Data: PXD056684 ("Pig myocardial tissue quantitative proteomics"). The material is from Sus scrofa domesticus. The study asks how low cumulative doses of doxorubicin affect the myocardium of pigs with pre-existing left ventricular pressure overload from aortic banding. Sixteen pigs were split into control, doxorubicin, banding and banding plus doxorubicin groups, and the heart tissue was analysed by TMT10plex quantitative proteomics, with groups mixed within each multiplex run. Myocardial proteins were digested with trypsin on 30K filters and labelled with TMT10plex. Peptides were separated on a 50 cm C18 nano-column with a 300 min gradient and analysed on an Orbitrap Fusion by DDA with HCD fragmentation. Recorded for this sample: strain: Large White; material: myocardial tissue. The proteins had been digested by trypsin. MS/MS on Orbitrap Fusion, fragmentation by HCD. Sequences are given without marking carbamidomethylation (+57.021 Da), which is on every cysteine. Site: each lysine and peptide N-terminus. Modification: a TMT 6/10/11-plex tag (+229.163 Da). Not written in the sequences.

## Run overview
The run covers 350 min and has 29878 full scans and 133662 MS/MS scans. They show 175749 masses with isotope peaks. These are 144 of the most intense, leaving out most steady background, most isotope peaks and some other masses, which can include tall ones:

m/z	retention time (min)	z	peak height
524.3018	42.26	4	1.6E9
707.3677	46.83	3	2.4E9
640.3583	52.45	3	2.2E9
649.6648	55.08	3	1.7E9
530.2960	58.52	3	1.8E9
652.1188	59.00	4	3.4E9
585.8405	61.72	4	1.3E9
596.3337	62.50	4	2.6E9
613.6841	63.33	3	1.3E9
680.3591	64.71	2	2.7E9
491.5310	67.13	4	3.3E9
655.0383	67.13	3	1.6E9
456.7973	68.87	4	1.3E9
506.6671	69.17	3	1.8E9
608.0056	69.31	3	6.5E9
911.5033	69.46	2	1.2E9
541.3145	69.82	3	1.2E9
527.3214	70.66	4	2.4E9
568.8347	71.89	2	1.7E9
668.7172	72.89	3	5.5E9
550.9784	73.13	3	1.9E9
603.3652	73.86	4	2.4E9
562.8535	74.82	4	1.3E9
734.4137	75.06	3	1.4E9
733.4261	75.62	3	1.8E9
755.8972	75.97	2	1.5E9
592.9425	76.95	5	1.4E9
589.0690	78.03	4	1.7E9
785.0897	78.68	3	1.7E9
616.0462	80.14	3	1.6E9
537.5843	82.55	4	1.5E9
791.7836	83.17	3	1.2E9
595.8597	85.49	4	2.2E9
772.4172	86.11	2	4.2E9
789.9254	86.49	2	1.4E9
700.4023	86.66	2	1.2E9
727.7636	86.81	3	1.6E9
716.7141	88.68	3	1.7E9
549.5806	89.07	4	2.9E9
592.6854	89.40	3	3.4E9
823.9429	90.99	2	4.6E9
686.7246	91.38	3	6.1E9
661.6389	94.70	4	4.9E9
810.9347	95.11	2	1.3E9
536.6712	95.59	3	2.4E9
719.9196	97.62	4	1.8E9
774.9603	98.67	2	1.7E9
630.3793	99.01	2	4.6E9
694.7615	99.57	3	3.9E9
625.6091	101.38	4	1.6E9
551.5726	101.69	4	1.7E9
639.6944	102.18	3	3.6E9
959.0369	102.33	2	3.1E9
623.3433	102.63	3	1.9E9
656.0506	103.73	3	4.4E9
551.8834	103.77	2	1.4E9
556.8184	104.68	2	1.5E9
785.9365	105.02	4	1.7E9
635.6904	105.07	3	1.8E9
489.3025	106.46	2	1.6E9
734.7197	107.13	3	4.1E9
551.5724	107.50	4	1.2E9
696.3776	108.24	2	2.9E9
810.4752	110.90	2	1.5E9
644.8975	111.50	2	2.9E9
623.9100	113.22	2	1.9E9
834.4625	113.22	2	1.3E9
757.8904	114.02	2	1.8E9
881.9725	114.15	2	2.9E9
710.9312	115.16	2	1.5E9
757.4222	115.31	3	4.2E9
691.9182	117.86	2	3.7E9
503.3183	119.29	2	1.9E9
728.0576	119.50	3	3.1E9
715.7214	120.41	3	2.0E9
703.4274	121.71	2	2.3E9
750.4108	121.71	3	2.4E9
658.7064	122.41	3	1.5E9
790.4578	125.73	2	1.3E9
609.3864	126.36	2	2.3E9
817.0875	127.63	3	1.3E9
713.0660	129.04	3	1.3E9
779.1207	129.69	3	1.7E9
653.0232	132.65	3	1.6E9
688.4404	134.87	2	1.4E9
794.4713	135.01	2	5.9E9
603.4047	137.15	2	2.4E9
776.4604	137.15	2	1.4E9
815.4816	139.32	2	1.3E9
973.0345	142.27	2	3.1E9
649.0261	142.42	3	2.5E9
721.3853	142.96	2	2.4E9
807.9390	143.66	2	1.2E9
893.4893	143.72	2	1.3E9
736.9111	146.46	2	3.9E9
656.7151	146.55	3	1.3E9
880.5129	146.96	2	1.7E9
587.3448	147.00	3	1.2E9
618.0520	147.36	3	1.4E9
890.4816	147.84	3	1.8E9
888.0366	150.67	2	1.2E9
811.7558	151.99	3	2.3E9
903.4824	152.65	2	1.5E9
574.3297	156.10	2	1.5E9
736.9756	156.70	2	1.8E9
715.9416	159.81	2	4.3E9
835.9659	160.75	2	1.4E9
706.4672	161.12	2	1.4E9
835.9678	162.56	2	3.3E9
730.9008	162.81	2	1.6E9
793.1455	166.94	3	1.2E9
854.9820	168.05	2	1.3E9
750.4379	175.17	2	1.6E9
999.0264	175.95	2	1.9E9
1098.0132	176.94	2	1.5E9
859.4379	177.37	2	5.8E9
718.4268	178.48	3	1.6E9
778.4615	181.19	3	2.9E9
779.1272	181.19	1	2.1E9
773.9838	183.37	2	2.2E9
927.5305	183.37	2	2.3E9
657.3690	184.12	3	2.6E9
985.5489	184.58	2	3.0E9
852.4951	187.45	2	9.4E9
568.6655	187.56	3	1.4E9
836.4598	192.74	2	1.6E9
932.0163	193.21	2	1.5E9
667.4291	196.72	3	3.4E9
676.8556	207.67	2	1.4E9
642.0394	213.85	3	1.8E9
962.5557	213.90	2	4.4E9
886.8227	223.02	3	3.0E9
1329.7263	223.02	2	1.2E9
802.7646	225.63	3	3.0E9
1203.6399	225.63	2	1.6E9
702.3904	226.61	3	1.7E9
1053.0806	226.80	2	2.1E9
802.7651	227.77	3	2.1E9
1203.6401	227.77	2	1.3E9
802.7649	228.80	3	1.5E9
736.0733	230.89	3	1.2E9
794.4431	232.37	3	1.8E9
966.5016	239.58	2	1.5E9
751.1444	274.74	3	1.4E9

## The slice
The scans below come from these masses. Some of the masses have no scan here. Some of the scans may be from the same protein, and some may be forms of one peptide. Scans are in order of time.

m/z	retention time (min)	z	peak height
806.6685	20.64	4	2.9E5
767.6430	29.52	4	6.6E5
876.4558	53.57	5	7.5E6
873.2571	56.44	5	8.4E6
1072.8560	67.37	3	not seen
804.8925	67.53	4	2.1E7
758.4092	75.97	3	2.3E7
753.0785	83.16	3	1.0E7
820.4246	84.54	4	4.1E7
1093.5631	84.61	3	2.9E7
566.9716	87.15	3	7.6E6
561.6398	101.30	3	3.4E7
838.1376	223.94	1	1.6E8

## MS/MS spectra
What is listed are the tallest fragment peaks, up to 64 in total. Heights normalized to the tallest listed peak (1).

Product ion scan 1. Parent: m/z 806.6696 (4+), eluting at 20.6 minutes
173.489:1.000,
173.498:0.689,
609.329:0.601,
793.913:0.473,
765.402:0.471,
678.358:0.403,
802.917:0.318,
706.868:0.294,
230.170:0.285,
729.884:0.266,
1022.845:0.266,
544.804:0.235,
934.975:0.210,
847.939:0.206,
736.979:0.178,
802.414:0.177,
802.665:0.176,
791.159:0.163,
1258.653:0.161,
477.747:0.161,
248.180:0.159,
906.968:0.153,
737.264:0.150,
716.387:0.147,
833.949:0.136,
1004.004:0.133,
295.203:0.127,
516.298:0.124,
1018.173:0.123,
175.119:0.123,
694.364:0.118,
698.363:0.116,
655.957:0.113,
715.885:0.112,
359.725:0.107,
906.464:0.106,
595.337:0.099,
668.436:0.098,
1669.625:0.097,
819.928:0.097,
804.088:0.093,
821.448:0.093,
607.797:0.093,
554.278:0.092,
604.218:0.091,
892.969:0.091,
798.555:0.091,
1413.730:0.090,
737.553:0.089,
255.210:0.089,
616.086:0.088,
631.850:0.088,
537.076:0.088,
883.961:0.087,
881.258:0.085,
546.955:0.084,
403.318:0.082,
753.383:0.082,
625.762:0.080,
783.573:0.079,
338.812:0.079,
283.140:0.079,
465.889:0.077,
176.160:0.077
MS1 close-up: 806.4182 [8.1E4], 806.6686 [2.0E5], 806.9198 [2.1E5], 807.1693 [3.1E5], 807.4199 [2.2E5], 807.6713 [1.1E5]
Fragment ions:
175.119 y(1) +R
295.203 y(3) 2+ +GK
359.725 y(4) 2+ +E
1258.653 y(10)
678.358 y(11) 2+ +P
706.868 y(12) 2+ +G
847.939 y(15) 2+ +GPQ
1004.004 y(19) 2+
516.298 b(6) 2+
544.804 b(7) 2+ +G
609.329 b(8) 2+ +E
694.364 b(10) 2+ +P[+15.9949]G
729.884 b(11) 2+ +A
765.402 b(12) 2+ +A
793.913 b(13) 2+ +G
906.464 b(15) 2+ +PQ
934.975 b(16) 2+ +G
698.363 y(12)-NH3 2+
802.414 precursor-NH3 4+
283.140 int GPQ
230.170 whole tag
802.665 precursor-NH3 4+ isotope
802.917 precursor-NH3 4+ 2nd isotope
906.968 b(15) 2+ isotope
Likeliest peptide: GESGNKGEP[+15.9949]GAAGPQGPP[+15.9949]GPSGEEGKR [moderate]; or GESGNKGEP[+15.9949]GAAGPQGPPGP[+15.9949]SGEEGKR [very weak]
The doubt is over which residue is modified.
Source protein: Alpha2 chain of type I collagen (COL1A2, A0A1S7J1Y9), if the peptide is right

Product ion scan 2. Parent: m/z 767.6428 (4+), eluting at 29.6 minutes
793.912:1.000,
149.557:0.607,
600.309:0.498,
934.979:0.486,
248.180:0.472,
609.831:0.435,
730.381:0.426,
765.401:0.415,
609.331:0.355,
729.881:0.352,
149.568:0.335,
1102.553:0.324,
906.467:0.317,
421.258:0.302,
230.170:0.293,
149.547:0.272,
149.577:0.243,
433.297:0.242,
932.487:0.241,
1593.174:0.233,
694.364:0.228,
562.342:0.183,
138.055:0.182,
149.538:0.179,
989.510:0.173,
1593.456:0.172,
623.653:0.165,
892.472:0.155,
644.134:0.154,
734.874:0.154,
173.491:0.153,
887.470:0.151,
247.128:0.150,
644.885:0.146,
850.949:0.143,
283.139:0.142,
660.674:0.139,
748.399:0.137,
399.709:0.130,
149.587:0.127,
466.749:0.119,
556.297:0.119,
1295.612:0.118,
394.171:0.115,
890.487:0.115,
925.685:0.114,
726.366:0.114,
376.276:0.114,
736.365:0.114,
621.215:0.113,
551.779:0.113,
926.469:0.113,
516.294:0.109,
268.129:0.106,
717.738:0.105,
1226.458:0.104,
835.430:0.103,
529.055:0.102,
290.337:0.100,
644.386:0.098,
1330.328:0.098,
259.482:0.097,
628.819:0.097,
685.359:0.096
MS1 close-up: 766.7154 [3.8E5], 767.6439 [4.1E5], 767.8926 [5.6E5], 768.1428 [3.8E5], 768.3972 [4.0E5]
Fragment ions:
376.276 y(1) +K
433.297 y(2) +G
562.342 y(3) +E
748.399 y(5) +GE
835.430 y(6) +S
932.487 y(7) +P
466.749 y(7) 2+
989.510 y(8) +G
1102.553 y(9) +P[+15.9949]
551.779 y(9) 2+
600.309 y(10) 2+ +P
628.819 y(11) 2+ +G
516.294 b(6) 2+
609.331 b(8) 2+ +GE
694.364 b(10) 2+ +P[+15.9949]G
729.881 b(11) 2+ +A
765.401 b(12) 2+ +A
793.912 b(13) 2+ +G
906.467 b(15) 2+ +PQ
934.979 b(16) 2+ +G
685.359 b(10)-H2O 2+
926.469 b(16)-NH3 2+
268.129 int GPP[+15.9949]
283.139 int GPQ
230.170 whole tag
609.831 b(8) 2+ isotope
730.381 b(11) 2+ isotope
Likeliest peptide: GESGNKGEP[+15.9949]GAAGPQGPP[+15.9949]GPSGEEGK [moderate]
Source protein: Alpha2 chain of type I collagen (COL1A2, A0A1S7J1Y9), if the peptide is right

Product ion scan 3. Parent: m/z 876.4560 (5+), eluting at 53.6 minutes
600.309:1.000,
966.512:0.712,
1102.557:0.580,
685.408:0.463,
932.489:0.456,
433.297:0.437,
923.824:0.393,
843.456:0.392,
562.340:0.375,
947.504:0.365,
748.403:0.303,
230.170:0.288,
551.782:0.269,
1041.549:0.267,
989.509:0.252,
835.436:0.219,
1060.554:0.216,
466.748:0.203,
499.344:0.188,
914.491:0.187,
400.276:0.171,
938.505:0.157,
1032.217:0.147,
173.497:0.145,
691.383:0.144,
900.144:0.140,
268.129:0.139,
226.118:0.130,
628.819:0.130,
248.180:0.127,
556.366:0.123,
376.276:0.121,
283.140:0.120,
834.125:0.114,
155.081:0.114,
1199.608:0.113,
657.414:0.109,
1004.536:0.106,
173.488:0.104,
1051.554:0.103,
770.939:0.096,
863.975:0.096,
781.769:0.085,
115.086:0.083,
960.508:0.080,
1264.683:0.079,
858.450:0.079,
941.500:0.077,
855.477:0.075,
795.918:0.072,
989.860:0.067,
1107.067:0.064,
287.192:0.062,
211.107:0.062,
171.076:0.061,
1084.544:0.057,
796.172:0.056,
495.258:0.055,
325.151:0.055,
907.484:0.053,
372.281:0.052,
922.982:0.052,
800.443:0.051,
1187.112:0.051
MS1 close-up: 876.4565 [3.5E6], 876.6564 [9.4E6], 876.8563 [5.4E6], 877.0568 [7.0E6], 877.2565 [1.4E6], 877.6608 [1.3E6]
Fragment ions:
376.276 y(1) +K
433.297 y(2) +G
562.340 y(3) +E
691.383 y(4) +E
748.403 y(5) +G
835.436 y(6) +S
932.489 y(7) +P
466.748 y(7) 2+
989.509 y(8) +G
495.258 y(8) 2+
1102.557 y(9) +P[+15.9949]
551.782 y(9) 2+
1199.608 y(10) +P
600.309 y(10) 2+
628.819 y(11) 2+ +G
287.192 b(1) +G
400.276 b(2) +L
499.344 b(3) +V
556.366 b(4) +G
685.408 b(5) +E
855.477 b(7) +P[+15.9949]G
770.939 b(12) 2+
863.975 b(14) 2+ +GE
907.484 b(15) 2+ +S
800.443 b(19) 3+
1264.683 b(20) 2+ +E
843.456 b(20) 3+
900.144 b(22) 3+ +P[+15.9949]G
923.824 b(23) 3+ +A
947.504 b(24) 3+ +A
966.512 b(25) 3+ +G
1041.549 b(27) 3+ +PQ
1060.554 b(28) 3+ +G
1084.544 y(9)-H2O
372.281 a(2)
657.414 a(5)
155.081 int GP
171.076 int P[+15.9949]G
211.107 int PP[+15.9949]
226.118 int PQ
268.129 int GPP[+15.9949]
283.140 int GPQ
325.151 int GPP[+15.9949]G
230.170 whole tag
Likeliest peptide: GLVGEP[+15.9949]GP[+15.9949]AGSKGESGNKGEP[+15.9949]GAAGPQGPP[+15.9949]GPSGEEGK [moderate]
Source protein: Alpha2 chain of type I collagen (COL1A2, A0A1S7J1Y9), if the peptide is right

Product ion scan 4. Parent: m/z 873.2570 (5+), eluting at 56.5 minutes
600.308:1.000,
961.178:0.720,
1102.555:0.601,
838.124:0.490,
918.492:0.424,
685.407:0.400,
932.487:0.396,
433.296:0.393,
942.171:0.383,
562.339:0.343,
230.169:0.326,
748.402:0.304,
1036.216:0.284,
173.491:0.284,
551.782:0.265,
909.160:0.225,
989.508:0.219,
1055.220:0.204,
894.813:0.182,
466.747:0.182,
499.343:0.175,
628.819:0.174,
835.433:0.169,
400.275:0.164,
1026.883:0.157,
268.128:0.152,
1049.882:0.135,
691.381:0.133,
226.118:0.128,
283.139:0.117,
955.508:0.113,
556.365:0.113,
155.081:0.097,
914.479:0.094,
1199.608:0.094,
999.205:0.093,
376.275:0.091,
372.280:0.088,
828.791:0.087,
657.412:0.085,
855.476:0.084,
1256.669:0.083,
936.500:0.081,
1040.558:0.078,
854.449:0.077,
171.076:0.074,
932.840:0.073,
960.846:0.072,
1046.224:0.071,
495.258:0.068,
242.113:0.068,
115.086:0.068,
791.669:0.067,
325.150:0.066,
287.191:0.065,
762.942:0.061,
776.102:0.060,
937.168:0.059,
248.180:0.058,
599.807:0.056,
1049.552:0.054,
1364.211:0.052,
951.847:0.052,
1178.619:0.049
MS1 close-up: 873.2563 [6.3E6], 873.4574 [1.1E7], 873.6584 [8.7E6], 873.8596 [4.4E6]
Fragment ions:
376.275 y(1) +K
433.296 y(2) +G
562.339 y(3) +E
691.381 y(4) +E
748.402 y(5) +G
835.433 y(6) +S
932.487 y(7) +P
466.747 y(7) 2+
989.508 y(8) +G
495.258 y(8) 2+
1102.555 y(9) +P[+15.9949]
551.782 y(9) 2+
1199.608 y(10) +P
600.308 y(10) 2+
628.819 y(11) 2+ +G
287.191 b(1) +G
400.275 b(2) +L
499.343 b(3) +V
556.365 b(4) +G
685.407 b(5) +E
855.476 b(7) +P[+15.9949]G
762.942 b(12) 2+
776.102 b(18) 3+
838.124 b(20) 3+ +GE
894.813 b(22) 3+ +P[+15.9949]G
918.492 b(23) 3+ +A
942.171 b(24) 3+ +A
961.178 b(25) 3+ +G
1036.216 b(27) 3+ +PQ
1055.220 b(28) 3+ +G
914.479 y(7)-H2O
372.280 a(2)
657.412 a(5)
155.081 int GP
171.076 int P[+15.9949]G
226.118 int PQ
242.113 int P[+15.9949]GA
268.128 int P[+15.9949]GP
283.139 int GPQ
325.150 int GPP[+15.9949]G
230.169 whole tag
Likeliest peptide: GLVGEP[+15.9949]GPAGSKGESGNKGEP[+15.9949]GAAGPQGPP[+15.9949]GPSGEEGK [moderate]
Source protein: Alpha2 chain of type I collagen (COL1A2, A0A1S7J1Y9), if the peptide is right

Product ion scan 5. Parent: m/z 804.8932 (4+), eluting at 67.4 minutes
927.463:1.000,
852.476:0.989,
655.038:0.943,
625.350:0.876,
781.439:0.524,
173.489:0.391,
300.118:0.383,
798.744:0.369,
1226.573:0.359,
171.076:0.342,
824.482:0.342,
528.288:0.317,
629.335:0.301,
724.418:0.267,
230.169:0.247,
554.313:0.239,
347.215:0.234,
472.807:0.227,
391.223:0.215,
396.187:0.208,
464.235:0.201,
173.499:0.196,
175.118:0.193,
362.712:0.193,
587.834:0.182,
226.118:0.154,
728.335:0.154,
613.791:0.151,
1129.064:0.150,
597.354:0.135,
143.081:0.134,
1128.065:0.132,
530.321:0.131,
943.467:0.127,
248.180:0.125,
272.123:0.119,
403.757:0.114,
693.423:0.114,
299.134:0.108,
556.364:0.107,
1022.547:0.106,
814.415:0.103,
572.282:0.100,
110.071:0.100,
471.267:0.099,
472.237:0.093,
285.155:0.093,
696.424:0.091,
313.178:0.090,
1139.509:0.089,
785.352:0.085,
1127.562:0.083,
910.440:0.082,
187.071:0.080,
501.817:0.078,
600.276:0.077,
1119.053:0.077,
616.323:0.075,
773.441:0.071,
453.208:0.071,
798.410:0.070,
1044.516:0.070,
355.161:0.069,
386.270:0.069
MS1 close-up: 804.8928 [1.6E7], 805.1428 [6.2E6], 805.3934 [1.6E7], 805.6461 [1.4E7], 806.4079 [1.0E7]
Fragment ions:
175.118 y(1) +R
471.267 y(5)
528.288 y(6) +G
629.335 y(7) +T
814.415 y(9) +GQ
927.463 y(10) +P[+15.9949]
464.235 y(10) 2+
1226.573 y(13) +P[+15.9949]GE
613.791 y(13) 2+
554.313 b(4)
625.350 b(5) +A
724.418 b(6) +V
781.439 b(7) +G
852.476 b(8) +A
1022.547 b(10) +P[+15.9949]G
910.440 y(10)-NH3
597.354 a(5)
696.424 a(6)
824.482 a(8)
143.081 int P[+15.9949]G-CO
171.076 int P[+15.9949]G
187.071 int GE
226.118 int PQ
285.155 int GAVG
299.134 int P[+15.9949]GQ
300.118 int GEP[+15.9949]
355.161 int PAGE
396.187 int P[+15.9949]GPQ
453.208 int P[+15.9949]GPQG
600.276 int P[+15.9949]GPQGF
230.169 whole tag
Likeliest peptide: GPP[+15.9949]GAVGAP[+15.9949]GPQGFQGPAGEP[+15.9949]GEP[+15.9949]GQTGPAGAR [very weak]
Source protein: Alpha2 chain of type I collagen (COL1A2, A0A1S7J1Y9), if the peptide is right

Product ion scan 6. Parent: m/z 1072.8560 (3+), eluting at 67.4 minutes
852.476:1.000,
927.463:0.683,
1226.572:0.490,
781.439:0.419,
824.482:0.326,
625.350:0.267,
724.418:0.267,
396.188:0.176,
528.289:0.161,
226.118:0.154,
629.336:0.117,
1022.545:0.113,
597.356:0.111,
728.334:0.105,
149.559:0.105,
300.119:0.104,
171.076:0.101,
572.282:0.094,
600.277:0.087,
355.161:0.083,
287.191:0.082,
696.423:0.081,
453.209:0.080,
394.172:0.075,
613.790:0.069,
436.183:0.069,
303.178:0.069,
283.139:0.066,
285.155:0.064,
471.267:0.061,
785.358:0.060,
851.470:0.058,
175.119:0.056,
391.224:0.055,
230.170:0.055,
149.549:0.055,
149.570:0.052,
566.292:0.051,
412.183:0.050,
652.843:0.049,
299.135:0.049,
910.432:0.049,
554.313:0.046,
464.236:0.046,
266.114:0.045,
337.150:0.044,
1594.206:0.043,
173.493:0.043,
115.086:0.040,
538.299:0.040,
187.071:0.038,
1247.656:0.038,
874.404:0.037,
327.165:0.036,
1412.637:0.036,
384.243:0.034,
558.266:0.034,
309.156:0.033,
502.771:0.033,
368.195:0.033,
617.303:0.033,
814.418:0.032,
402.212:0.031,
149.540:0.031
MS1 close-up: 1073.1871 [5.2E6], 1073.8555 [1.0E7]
Fragment ions:
175.119 y(1) +R
303.178 y(3) +GA
471.267 y(5) +PA
528.289 y(6) +G
629.336 y(7) +T
814.418 y(9) +GQ
927.463 y(10) +P[+15.9949]
464.236 y(10) 2+
1226.572 y(13) +P[+15.9949]GE
613.790 y(13) 2+
1412.637 y(15) +GE
287.191 b(1) +G
384.243 b(2) +P
554.313 b(4) +P[+15.9949]G
625.350 b(5) +A
724.418 b(6) +V
781.439 b(7) +G
852.476 b(8) +A
1022.545 b(10) +P[+15.9949]G
1247.656 b(12) +PQ
910.432 y(10)-NH3
874.404 y(19)-H2O 2+
597.356 a(5)
696.423 a(6)
824.482 a(8)
171.076 int P[+15.9949]G
187.071 int GE
226.118 int PQ
283.139 int GPQ
285.155 int GAVG
299.135 int P[+15.9949]GQ
300.119 int GEP[+15.9949]
327.165 int TGPA
355.161 int PAGE
396.188 int P[+15.9949]GPQ
453.209 int P[+15.9949]GPQG
558.266 int PQGFQ
600.277 int P[+15.9949]GPQGF
230.170 whole tag
Likeliest peptide: GPP[+15.9949]GAVGAP[+15.9949]GPQGFQGPAGEP[+15.9949]GEP[+15.9949]GQTGPAGAR [moderate]
Source protein: Alpha2 chain of type I collagen (COL1A2, A0A1S7J1Y9), if the peptide is right

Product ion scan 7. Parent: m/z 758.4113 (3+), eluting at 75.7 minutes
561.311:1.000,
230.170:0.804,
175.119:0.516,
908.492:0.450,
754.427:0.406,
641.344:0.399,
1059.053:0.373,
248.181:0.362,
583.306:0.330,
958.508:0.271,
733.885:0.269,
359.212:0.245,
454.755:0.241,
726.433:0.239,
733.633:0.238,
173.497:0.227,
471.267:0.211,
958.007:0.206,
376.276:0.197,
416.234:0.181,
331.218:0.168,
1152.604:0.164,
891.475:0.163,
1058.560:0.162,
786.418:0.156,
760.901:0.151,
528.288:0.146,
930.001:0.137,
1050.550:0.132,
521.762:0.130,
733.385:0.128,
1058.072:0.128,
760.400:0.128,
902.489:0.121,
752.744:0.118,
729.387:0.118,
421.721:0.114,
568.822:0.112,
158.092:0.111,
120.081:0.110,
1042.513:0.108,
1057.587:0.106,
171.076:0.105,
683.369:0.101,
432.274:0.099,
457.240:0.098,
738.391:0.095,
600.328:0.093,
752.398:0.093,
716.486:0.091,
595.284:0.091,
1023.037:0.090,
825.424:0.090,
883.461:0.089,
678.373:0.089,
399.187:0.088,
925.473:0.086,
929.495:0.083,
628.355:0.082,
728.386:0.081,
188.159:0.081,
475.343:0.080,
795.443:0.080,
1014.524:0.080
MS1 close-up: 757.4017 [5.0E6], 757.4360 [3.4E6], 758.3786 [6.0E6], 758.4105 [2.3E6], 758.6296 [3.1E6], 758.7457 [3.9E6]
Fragment ions:
175.119 y(1) +R
471.267 y(5)
528.288 y(6) +G
795.443 y(9) +GPI
908.492 y(10) +P[+15.9949]
454.755 y(10) 2+
561.311 y(12) 2+ +GR
760.400 y(16) 2+
929.495 y(20) 2+
958.007 y(21) 2+ +G
359.212 b(1) +E
416.234 b(2) +G
641.344 b(5) +PAG
754.427 b(6) +L
1152.604 b(10)
683.369 b(12) 2+ +GR
158.092 y(1)-NH3
331.218 a(1)
726.433 a(6)
171.076 int P[+15.9949]G
399.187 int P[+15.9949]GID
230.170 whole tag
760.901 y(16) 2+ isotope
930.001 y(20) 2+ isotope
958.508 y(21) 2+ isotope
Likeliest peptide: EGPAGLP[+15.9949]GIDGRP[+15.9949]GPIGPAGAR [moderate]
Source protein: Alpha2 chain of type I collagen (COL1A2, A0A1S7J1Y9), if the peptide is right

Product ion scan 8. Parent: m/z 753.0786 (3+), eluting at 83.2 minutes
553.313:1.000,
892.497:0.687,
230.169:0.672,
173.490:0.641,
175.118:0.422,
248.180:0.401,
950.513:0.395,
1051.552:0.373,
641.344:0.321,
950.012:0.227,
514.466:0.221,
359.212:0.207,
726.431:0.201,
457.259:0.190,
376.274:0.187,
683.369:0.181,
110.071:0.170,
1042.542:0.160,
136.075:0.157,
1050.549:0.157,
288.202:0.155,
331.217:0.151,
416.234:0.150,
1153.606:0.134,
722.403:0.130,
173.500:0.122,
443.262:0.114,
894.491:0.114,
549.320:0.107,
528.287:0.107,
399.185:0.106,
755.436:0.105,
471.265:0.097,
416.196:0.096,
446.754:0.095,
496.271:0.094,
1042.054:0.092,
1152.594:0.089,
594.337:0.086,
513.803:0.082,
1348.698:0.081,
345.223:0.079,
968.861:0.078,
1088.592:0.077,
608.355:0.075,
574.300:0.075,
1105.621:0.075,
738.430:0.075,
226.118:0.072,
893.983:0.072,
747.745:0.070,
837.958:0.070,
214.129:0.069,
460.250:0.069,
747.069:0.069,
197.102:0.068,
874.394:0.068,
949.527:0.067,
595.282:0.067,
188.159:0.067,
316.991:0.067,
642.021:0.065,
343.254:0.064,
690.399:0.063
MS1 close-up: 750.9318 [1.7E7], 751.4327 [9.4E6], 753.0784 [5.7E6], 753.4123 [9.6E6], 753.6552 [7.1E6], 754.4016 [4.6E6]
Fragment ions:
175.118 y(1) +R
471.265 y(5)
528.287 y(6) +G
738.430 y(8) +PI
892.497 y(10) +PG
446.754 y(10) 2+
1105.621 y(12) +GR
553.313 y(12) 2+
950.012 y(21) 2+
359.212 b(1) +E
416.234 b(2) +G
641.344 b(5) +PAG
683.369 b(12) 2+
893.983 b(17) 2+
1042.054 b(21) 2+
1088.592 y(12)-NH3
1348.698 b(12)-NH3
331.217 a(1)
747.069 precursor-H2O 3+
226.118 int GPA
399.185 int P[+15.9949]GID
230.169 whole tag
894.491 b(17) 2+ isotope
950.513 y(21) 2+ isotope
Likeliest peptide: EGPAGLP[+15.9949]GIDGRPGPIGPAGAR [very weak]
Source protein: Alpha2 chain of type I collagen (COL1A2, A0A1S7J1Y9), if the peptide is right

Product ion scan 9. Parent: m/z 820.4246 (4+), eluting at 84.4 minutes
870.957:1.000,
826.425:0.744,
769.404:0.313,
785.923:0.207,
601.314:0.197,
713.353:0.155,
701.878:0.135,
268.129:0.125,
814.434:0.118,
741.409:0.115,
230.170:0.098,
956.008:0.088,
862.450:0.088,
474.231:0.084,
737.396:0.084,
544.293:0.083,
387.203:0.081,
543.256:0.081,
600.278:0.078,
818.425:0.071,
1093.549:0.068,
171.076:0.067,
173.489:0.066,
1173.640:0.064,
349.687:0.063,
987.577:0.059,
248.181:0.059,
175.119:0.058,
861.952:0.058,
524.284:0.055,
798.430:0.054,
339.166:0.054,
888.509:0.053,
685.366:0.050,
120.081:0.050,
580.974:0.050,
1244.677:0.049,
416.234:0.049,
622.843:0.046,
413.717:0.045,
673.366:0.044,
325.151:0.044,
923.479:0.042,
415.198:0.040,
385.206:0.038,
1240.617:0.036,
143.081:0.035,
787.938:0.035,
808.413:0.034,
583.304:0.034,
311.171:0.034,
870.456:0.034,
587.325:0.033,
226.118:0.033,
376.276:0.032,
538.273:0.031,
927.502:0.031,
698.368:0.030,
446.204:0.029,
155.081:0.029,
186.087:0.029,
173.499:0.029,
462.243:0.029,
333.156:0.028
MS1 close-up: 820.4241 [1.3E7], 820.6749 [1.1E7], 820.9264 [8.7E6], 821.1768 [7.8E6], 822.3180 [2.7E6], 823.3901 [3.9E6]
Fragment ions:
175.119 y(1) +R
474.231 y(4) +P[+15.9949]GE
888.509 y(6) +GK
987.577 y(7) +V
1173.640 y(9) +GE
587.325 y(9) 2+
1244.677 y(10) +A
622.843 y(10) 2+
673.366 y(11) 2+ +T
701.878 y(12) 2+ +G
737.396 y(13) 2+ +A
785.923 y(14) 2+ +P
524.284 y(14) 3+
814.434 y(15) 2+ +G
870.957 y(16) 2+ +P[+15.9949]
580.974 y(16) 3+
927.502 y(17) 2+ +L
956.008 y(18) 2+ +G
818.425 y(23) 3+
416.234 b(2) +GE
544.293 b(3) +Q
601.314 b(4) +G
698.368 b(5) +P
769.404 b(6) +A
826.425 b(7) +G
923.479 b(8) +P
1093.549 b(10) +P[+15.9949]G
1240.617 b(11) +F
861.952 y(16)-H2O 2+
862.450 y(16)-NH3 2+
583.304 b(4)-H2O
808.413 b(7)-H2O
741.409 a(6)
798.430 a(7)
143.081 int P[+15.9949]G-CO
155.081 int GP
171.076 int P[+15.9949]G
186.087 int QG
226.118 int GPA
268.129 int GPP[+15.9949]
325.151 int GPP[+15.9949]G
333.156 int GFQ
339.166 int AGPP[+15.9949]
415.198 int PP[+15.9949]GF
446.204 int P[+15.9949]GFQ
543.256 int PP[+15.9949]GFQ
600.278 int PP[+15.9949]GFQG
120.081 imm(F)
230.170 whole tag
Likeliest peptide: GEQGPAGPP[+15.9949]GFQGLP[+15.9949]GPAGTAGEVGKP[+15.9949]GER [moderate]
Source protein: Alpha2 chain of type I collagen (COL1A2, A0A1S7J1Y9), if the peptide is right

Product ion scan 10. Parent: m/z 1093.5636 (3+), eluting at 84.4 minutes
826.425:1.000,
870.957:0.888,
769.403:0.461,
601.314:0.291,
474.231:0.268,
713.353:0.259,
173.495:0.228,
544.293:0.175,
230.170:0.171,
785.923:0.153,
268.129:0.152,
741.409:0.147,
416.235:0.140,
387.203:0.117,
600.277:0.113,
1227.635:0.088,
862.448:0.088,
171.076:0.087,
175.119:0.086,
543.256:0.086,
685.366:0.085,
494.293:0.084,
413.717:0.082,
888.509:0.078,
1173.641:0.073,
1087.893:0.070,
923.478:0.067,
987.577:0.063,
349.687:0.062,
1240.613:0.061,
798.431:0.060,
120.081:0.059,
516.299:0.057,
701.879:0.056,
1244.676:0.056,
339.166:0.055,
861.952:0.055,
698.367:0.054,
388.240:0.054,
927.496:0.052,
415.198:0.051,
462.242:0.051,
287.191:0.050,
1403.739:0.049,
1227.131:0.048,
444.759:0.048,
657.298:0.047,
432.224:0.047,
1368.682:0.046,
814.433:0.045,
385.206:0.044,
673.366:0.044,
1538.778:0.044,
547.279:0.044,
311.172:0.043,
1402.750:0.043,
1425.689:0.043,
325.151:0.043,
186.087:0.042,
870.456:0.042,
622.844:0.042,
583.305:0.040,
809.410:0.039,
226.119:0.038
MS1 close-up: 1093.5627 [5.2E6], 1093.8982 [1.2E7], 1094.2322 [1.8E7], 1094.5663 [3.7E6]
Fragment ions:
175.119 y(1) +R
474.231 y(4) +P[+15.9949]GE
888.509 y(6) +GK
444.759 y(6) 2+
987.577 y(7) +V
494.293 y(7) 2+
1173.641 y(9) +GE
1244.676 y(10) +A
622.844 y(10) 2+
673.366 y(11) 2+ +T
1402.750 y(12) +G
701.879 y(12) 2+
785.923 y(14) 2+ +PA
814.433 y(15) 2+ +G
870.957 y(16) 2+ +P[+15.9949]
927.496 y(17) 2+ +L
1227.131 y(23) 2+
287.191 b(1) +G
416.235 b(2) +E
544.293 b(3) +Q
601.314 b(4) +G
698.367 b(5) +P
769.403 b(6) +A
826.425 b(7) +G
923.478 b(8) +P
1240.613 b(11) +P[+15.9949]GF
1368.682 b(12) +Q
1425.689 b(13) +G
1538.778 b(14) +L
861.952 y(16)-H2O 2+
862.448 y(16)-NH3 2+
583.305 b(4)-H2O
388.240 a(2)
516.299 a(3)
741.409 a(6)
798.431 a(7)
1087.893 precursor-NH3 3+
171.076 int P[+15.9949]G
186.087 int QG
226.119 int GPA
268.129 int GPP[+15.9949]
325.151 int GPP[+15.9949]G
339.166 int AGPP[+15.9949]
415.198 int PP[+15.9949]GF
543.256 int PP[+15.9949]GFQ
600.277 int PP[+15.9949]GFQG
120.081 imm(F)
230.170 whole tag
1227.635 y(23) 2+ isotope
Likeliest peptide: GEQGPAGPP[+15.9949]GFQGLP[+15.9949]GPAGTAGEVGKP[+15.9949]GER [moderate]
Source protein: Alpha2 chain of type I collagen (COL1A2, A0A1S7J1Y9), if the peptide is right

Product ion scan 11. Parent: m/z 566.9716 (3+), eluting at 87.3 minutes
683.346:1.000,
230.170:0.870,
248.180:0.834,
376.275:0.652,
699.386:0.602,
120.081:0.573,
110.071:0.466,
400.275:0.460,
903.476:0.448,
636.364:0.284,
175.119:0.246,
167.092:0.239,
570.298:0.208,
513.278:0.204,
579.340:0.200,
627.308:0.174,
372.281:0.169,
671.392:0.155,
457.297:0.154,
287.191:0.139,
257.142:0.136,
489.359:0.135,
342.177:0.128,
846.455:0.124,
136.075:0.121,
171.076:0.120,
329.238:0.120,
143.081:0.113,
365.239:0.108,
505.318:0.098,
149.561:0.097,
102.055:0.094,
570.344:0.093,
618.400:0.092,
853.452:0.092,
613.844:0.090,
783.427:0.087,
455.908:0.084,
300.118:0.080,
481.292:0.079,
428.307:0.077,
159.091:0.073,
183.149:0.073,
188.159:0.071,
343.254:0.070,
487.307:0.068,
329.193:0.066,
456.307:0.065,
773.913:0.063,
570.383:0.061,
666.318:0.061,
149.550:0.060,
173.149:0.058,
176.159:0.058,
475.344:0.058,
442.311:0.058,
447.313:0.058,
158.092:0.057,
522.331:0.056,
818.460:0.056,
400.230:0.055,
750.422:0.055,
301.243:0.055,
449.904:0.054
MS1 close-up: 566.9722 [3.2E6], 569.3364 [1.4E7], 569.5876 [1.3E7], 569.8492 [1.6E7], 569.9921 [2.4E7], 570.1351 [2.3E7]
Fragment ions:
175.119 y(1) +R
329.193 y(3) +GP
400.230 y(4) +A
513.278 y(5) +P[+15.9949]
257.142 y(5) 2+
570.298 y(6) +G
683.346 y(7) +P[+15.9949]
342.177 y(7) 2+
853.452 y(9) +GL
287.191 b(1) +G
400.275 b(2) +I
570.344 b(4) +P[+15.9949]G
699.386 b(5) +E
846.455 b(6) +F
903.476 b(7) +G
158.092 y(1)-NH3
666.318 y(7)-NH3
372.281 a(2)
671.392 a(5)
818.460 a(6)
143.081 int P[+15.9949]G-CO
171.076 int P[+15.9949]G
300.118 int P[+15.9949]GE
102.055 imm(E)
120.081 imm(F)
230.170 whole tag
Likeliest peptide: GIP[+15.9949]GEFGLP[+15.9949]GP[+15.9949]AGPR [moderate]
Source protein: Alpha2 chain of type I collagen (COL1A2, A0A1S7J1Y9), if the peptide is right

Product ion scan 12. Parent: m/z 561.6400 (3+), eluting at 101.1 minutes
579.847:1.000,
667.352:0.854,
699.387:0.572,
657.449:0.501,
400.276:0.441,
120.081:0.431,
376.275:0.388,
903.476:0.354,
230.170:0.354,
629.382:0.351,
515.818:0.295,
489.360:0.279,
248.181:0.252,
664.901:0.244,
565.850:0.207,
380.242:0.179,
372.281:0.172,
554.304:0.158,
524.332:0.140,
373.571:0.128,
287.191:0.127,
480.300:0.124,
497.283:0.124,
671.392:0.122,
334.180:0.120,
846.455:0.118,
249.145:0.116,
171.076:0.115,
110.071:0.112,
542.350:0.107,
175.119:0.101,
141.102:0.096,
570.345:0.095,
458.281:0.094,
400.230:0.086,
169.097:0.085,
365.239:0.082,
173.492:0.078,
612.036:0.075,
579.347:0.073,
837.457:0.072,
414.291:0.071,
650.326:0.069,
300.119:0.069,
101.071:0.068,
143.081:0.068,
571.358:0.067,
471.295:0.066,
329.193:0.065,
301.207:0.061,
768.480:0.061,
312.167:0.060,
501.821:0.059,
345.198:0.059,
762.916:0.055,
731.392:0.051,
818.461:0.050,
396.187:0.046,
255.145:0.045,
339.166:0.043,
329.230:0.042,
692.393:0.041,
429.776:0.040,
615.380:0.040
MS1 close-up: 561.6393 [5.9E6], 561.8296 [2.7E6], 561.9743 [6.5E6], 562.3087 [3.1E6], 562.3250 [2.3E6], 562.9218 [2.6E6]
Fragment ions:
175.119 y(1) +R
329.193 y(3) +GP
400.230 y(4) +A
497.283 y(5) +P
249.145 y(5) 2+
554.304 y(6) +G
667.352 y(7) +P[+15.9949]
334.180 y(7) 2+
837.457 y(9) +GL
287.191 b(1) +G
400.276 b(2) +I
570.345 b(4) +P[+15.9949]G
699.387 b(5) +E
846.455 b(6) +F
903.476 b(7) +G
255.145 y(2)-NH3
312.167 y(3)-NH3
650.326 y(7)-NH3
372.281 a(2)
542.350 a(4)
671.392 a(5)
818.461 a(6)
300.119 int P[+15.9949]GE
339.166 int P[+15.9949]GPA
396.187 int P[+15.9949]GPAG
120.081 imm(F)
230.170 whole tag
Likeliest peptide: GIP[+15.9949]GEFGLP[+15.9949]GPAGPR [moderate]
Source protein: Alpha2 chain of type I collagen (COL1A2, A0A1S7J1Y9), if the peptide is right

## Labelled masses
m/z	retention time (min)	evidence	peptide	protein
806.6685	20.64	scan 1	GESGNKGEP[+15.9949]GAAGPQGPP[+15.9949]GPSGEEGKR (uncertain)	COL1A2, if the peptide is right
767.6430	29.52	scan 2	GESGNKGEP[+15.9949]GAAGPQGPP[+15.9949]GPSGEEGK (uncertain)	COL1A2, if the peptide is right
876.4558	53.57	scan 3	GLVGEP[+15.9949]GP[+15.9949]AGSKGESGNKGEP[+15.9949]GAAGPQGPP[+15.9949]GPSGEEGK (uncertain)	COL1A2, if the peptide is right
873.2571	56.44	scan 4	GLVGEP[+15.9949]GPAGSKGESGNKGEP[+15.9949]GAAGPQGPP[+15.9949]GPSGEEGK (uncertain)	COL1A2, if the peptide is right
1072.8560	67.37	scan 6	GPP[+15.9949]GAVGAP[+15.9949]GPQGFQGPAGEP[+15.9949]GEP[+15.9949]GQTGPAGAR (uncertain)	COL1A2, if the peptide is right
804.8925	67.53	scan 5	GPP[+15.9949]GAVGAP[+15.9949]GPQGFQGPAGEP[+15.9949]GEP[+15.9949]GQTGPAGAR (only a guess)	COL1A2, if the peptide is right
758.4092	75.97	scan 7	EGPAGLP[+15.9949]GIDGRP[+15.9949]GPIGPAGAR (uncertain)	COL1A2, if the peptide is right
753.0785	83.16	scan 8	EGPAGLP[+15.9949]GIDGRPGPIGPAGAR (only a guess)	COL1A2, if the peptide is right
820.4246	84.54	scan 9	GEQGPAGPP[+15.9949]GFQGLP[+15.9949]GPAGTAGEVGKP[+15.9949]GER (uncertain)	COL1A2, if the peptide is right
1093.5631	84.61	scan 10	GEQGPAGPP[+15.9949]GFQGLP[+15.9949]GPAGTAGEVGKP[+15.9949]GER (uncertain)	COL1A2, if the peptide is right
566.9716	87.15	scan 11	GIP[+15.9949]GEFGLP[+15.9949]GP[+15.9949]AGPR (uncertain)	COL1A2, if the peptide is right
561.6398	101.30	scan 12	GIP[+15.9949]GEFGLP[+15.9949]GPAGPR (uncertain)	COL1A2, if the peptide is right
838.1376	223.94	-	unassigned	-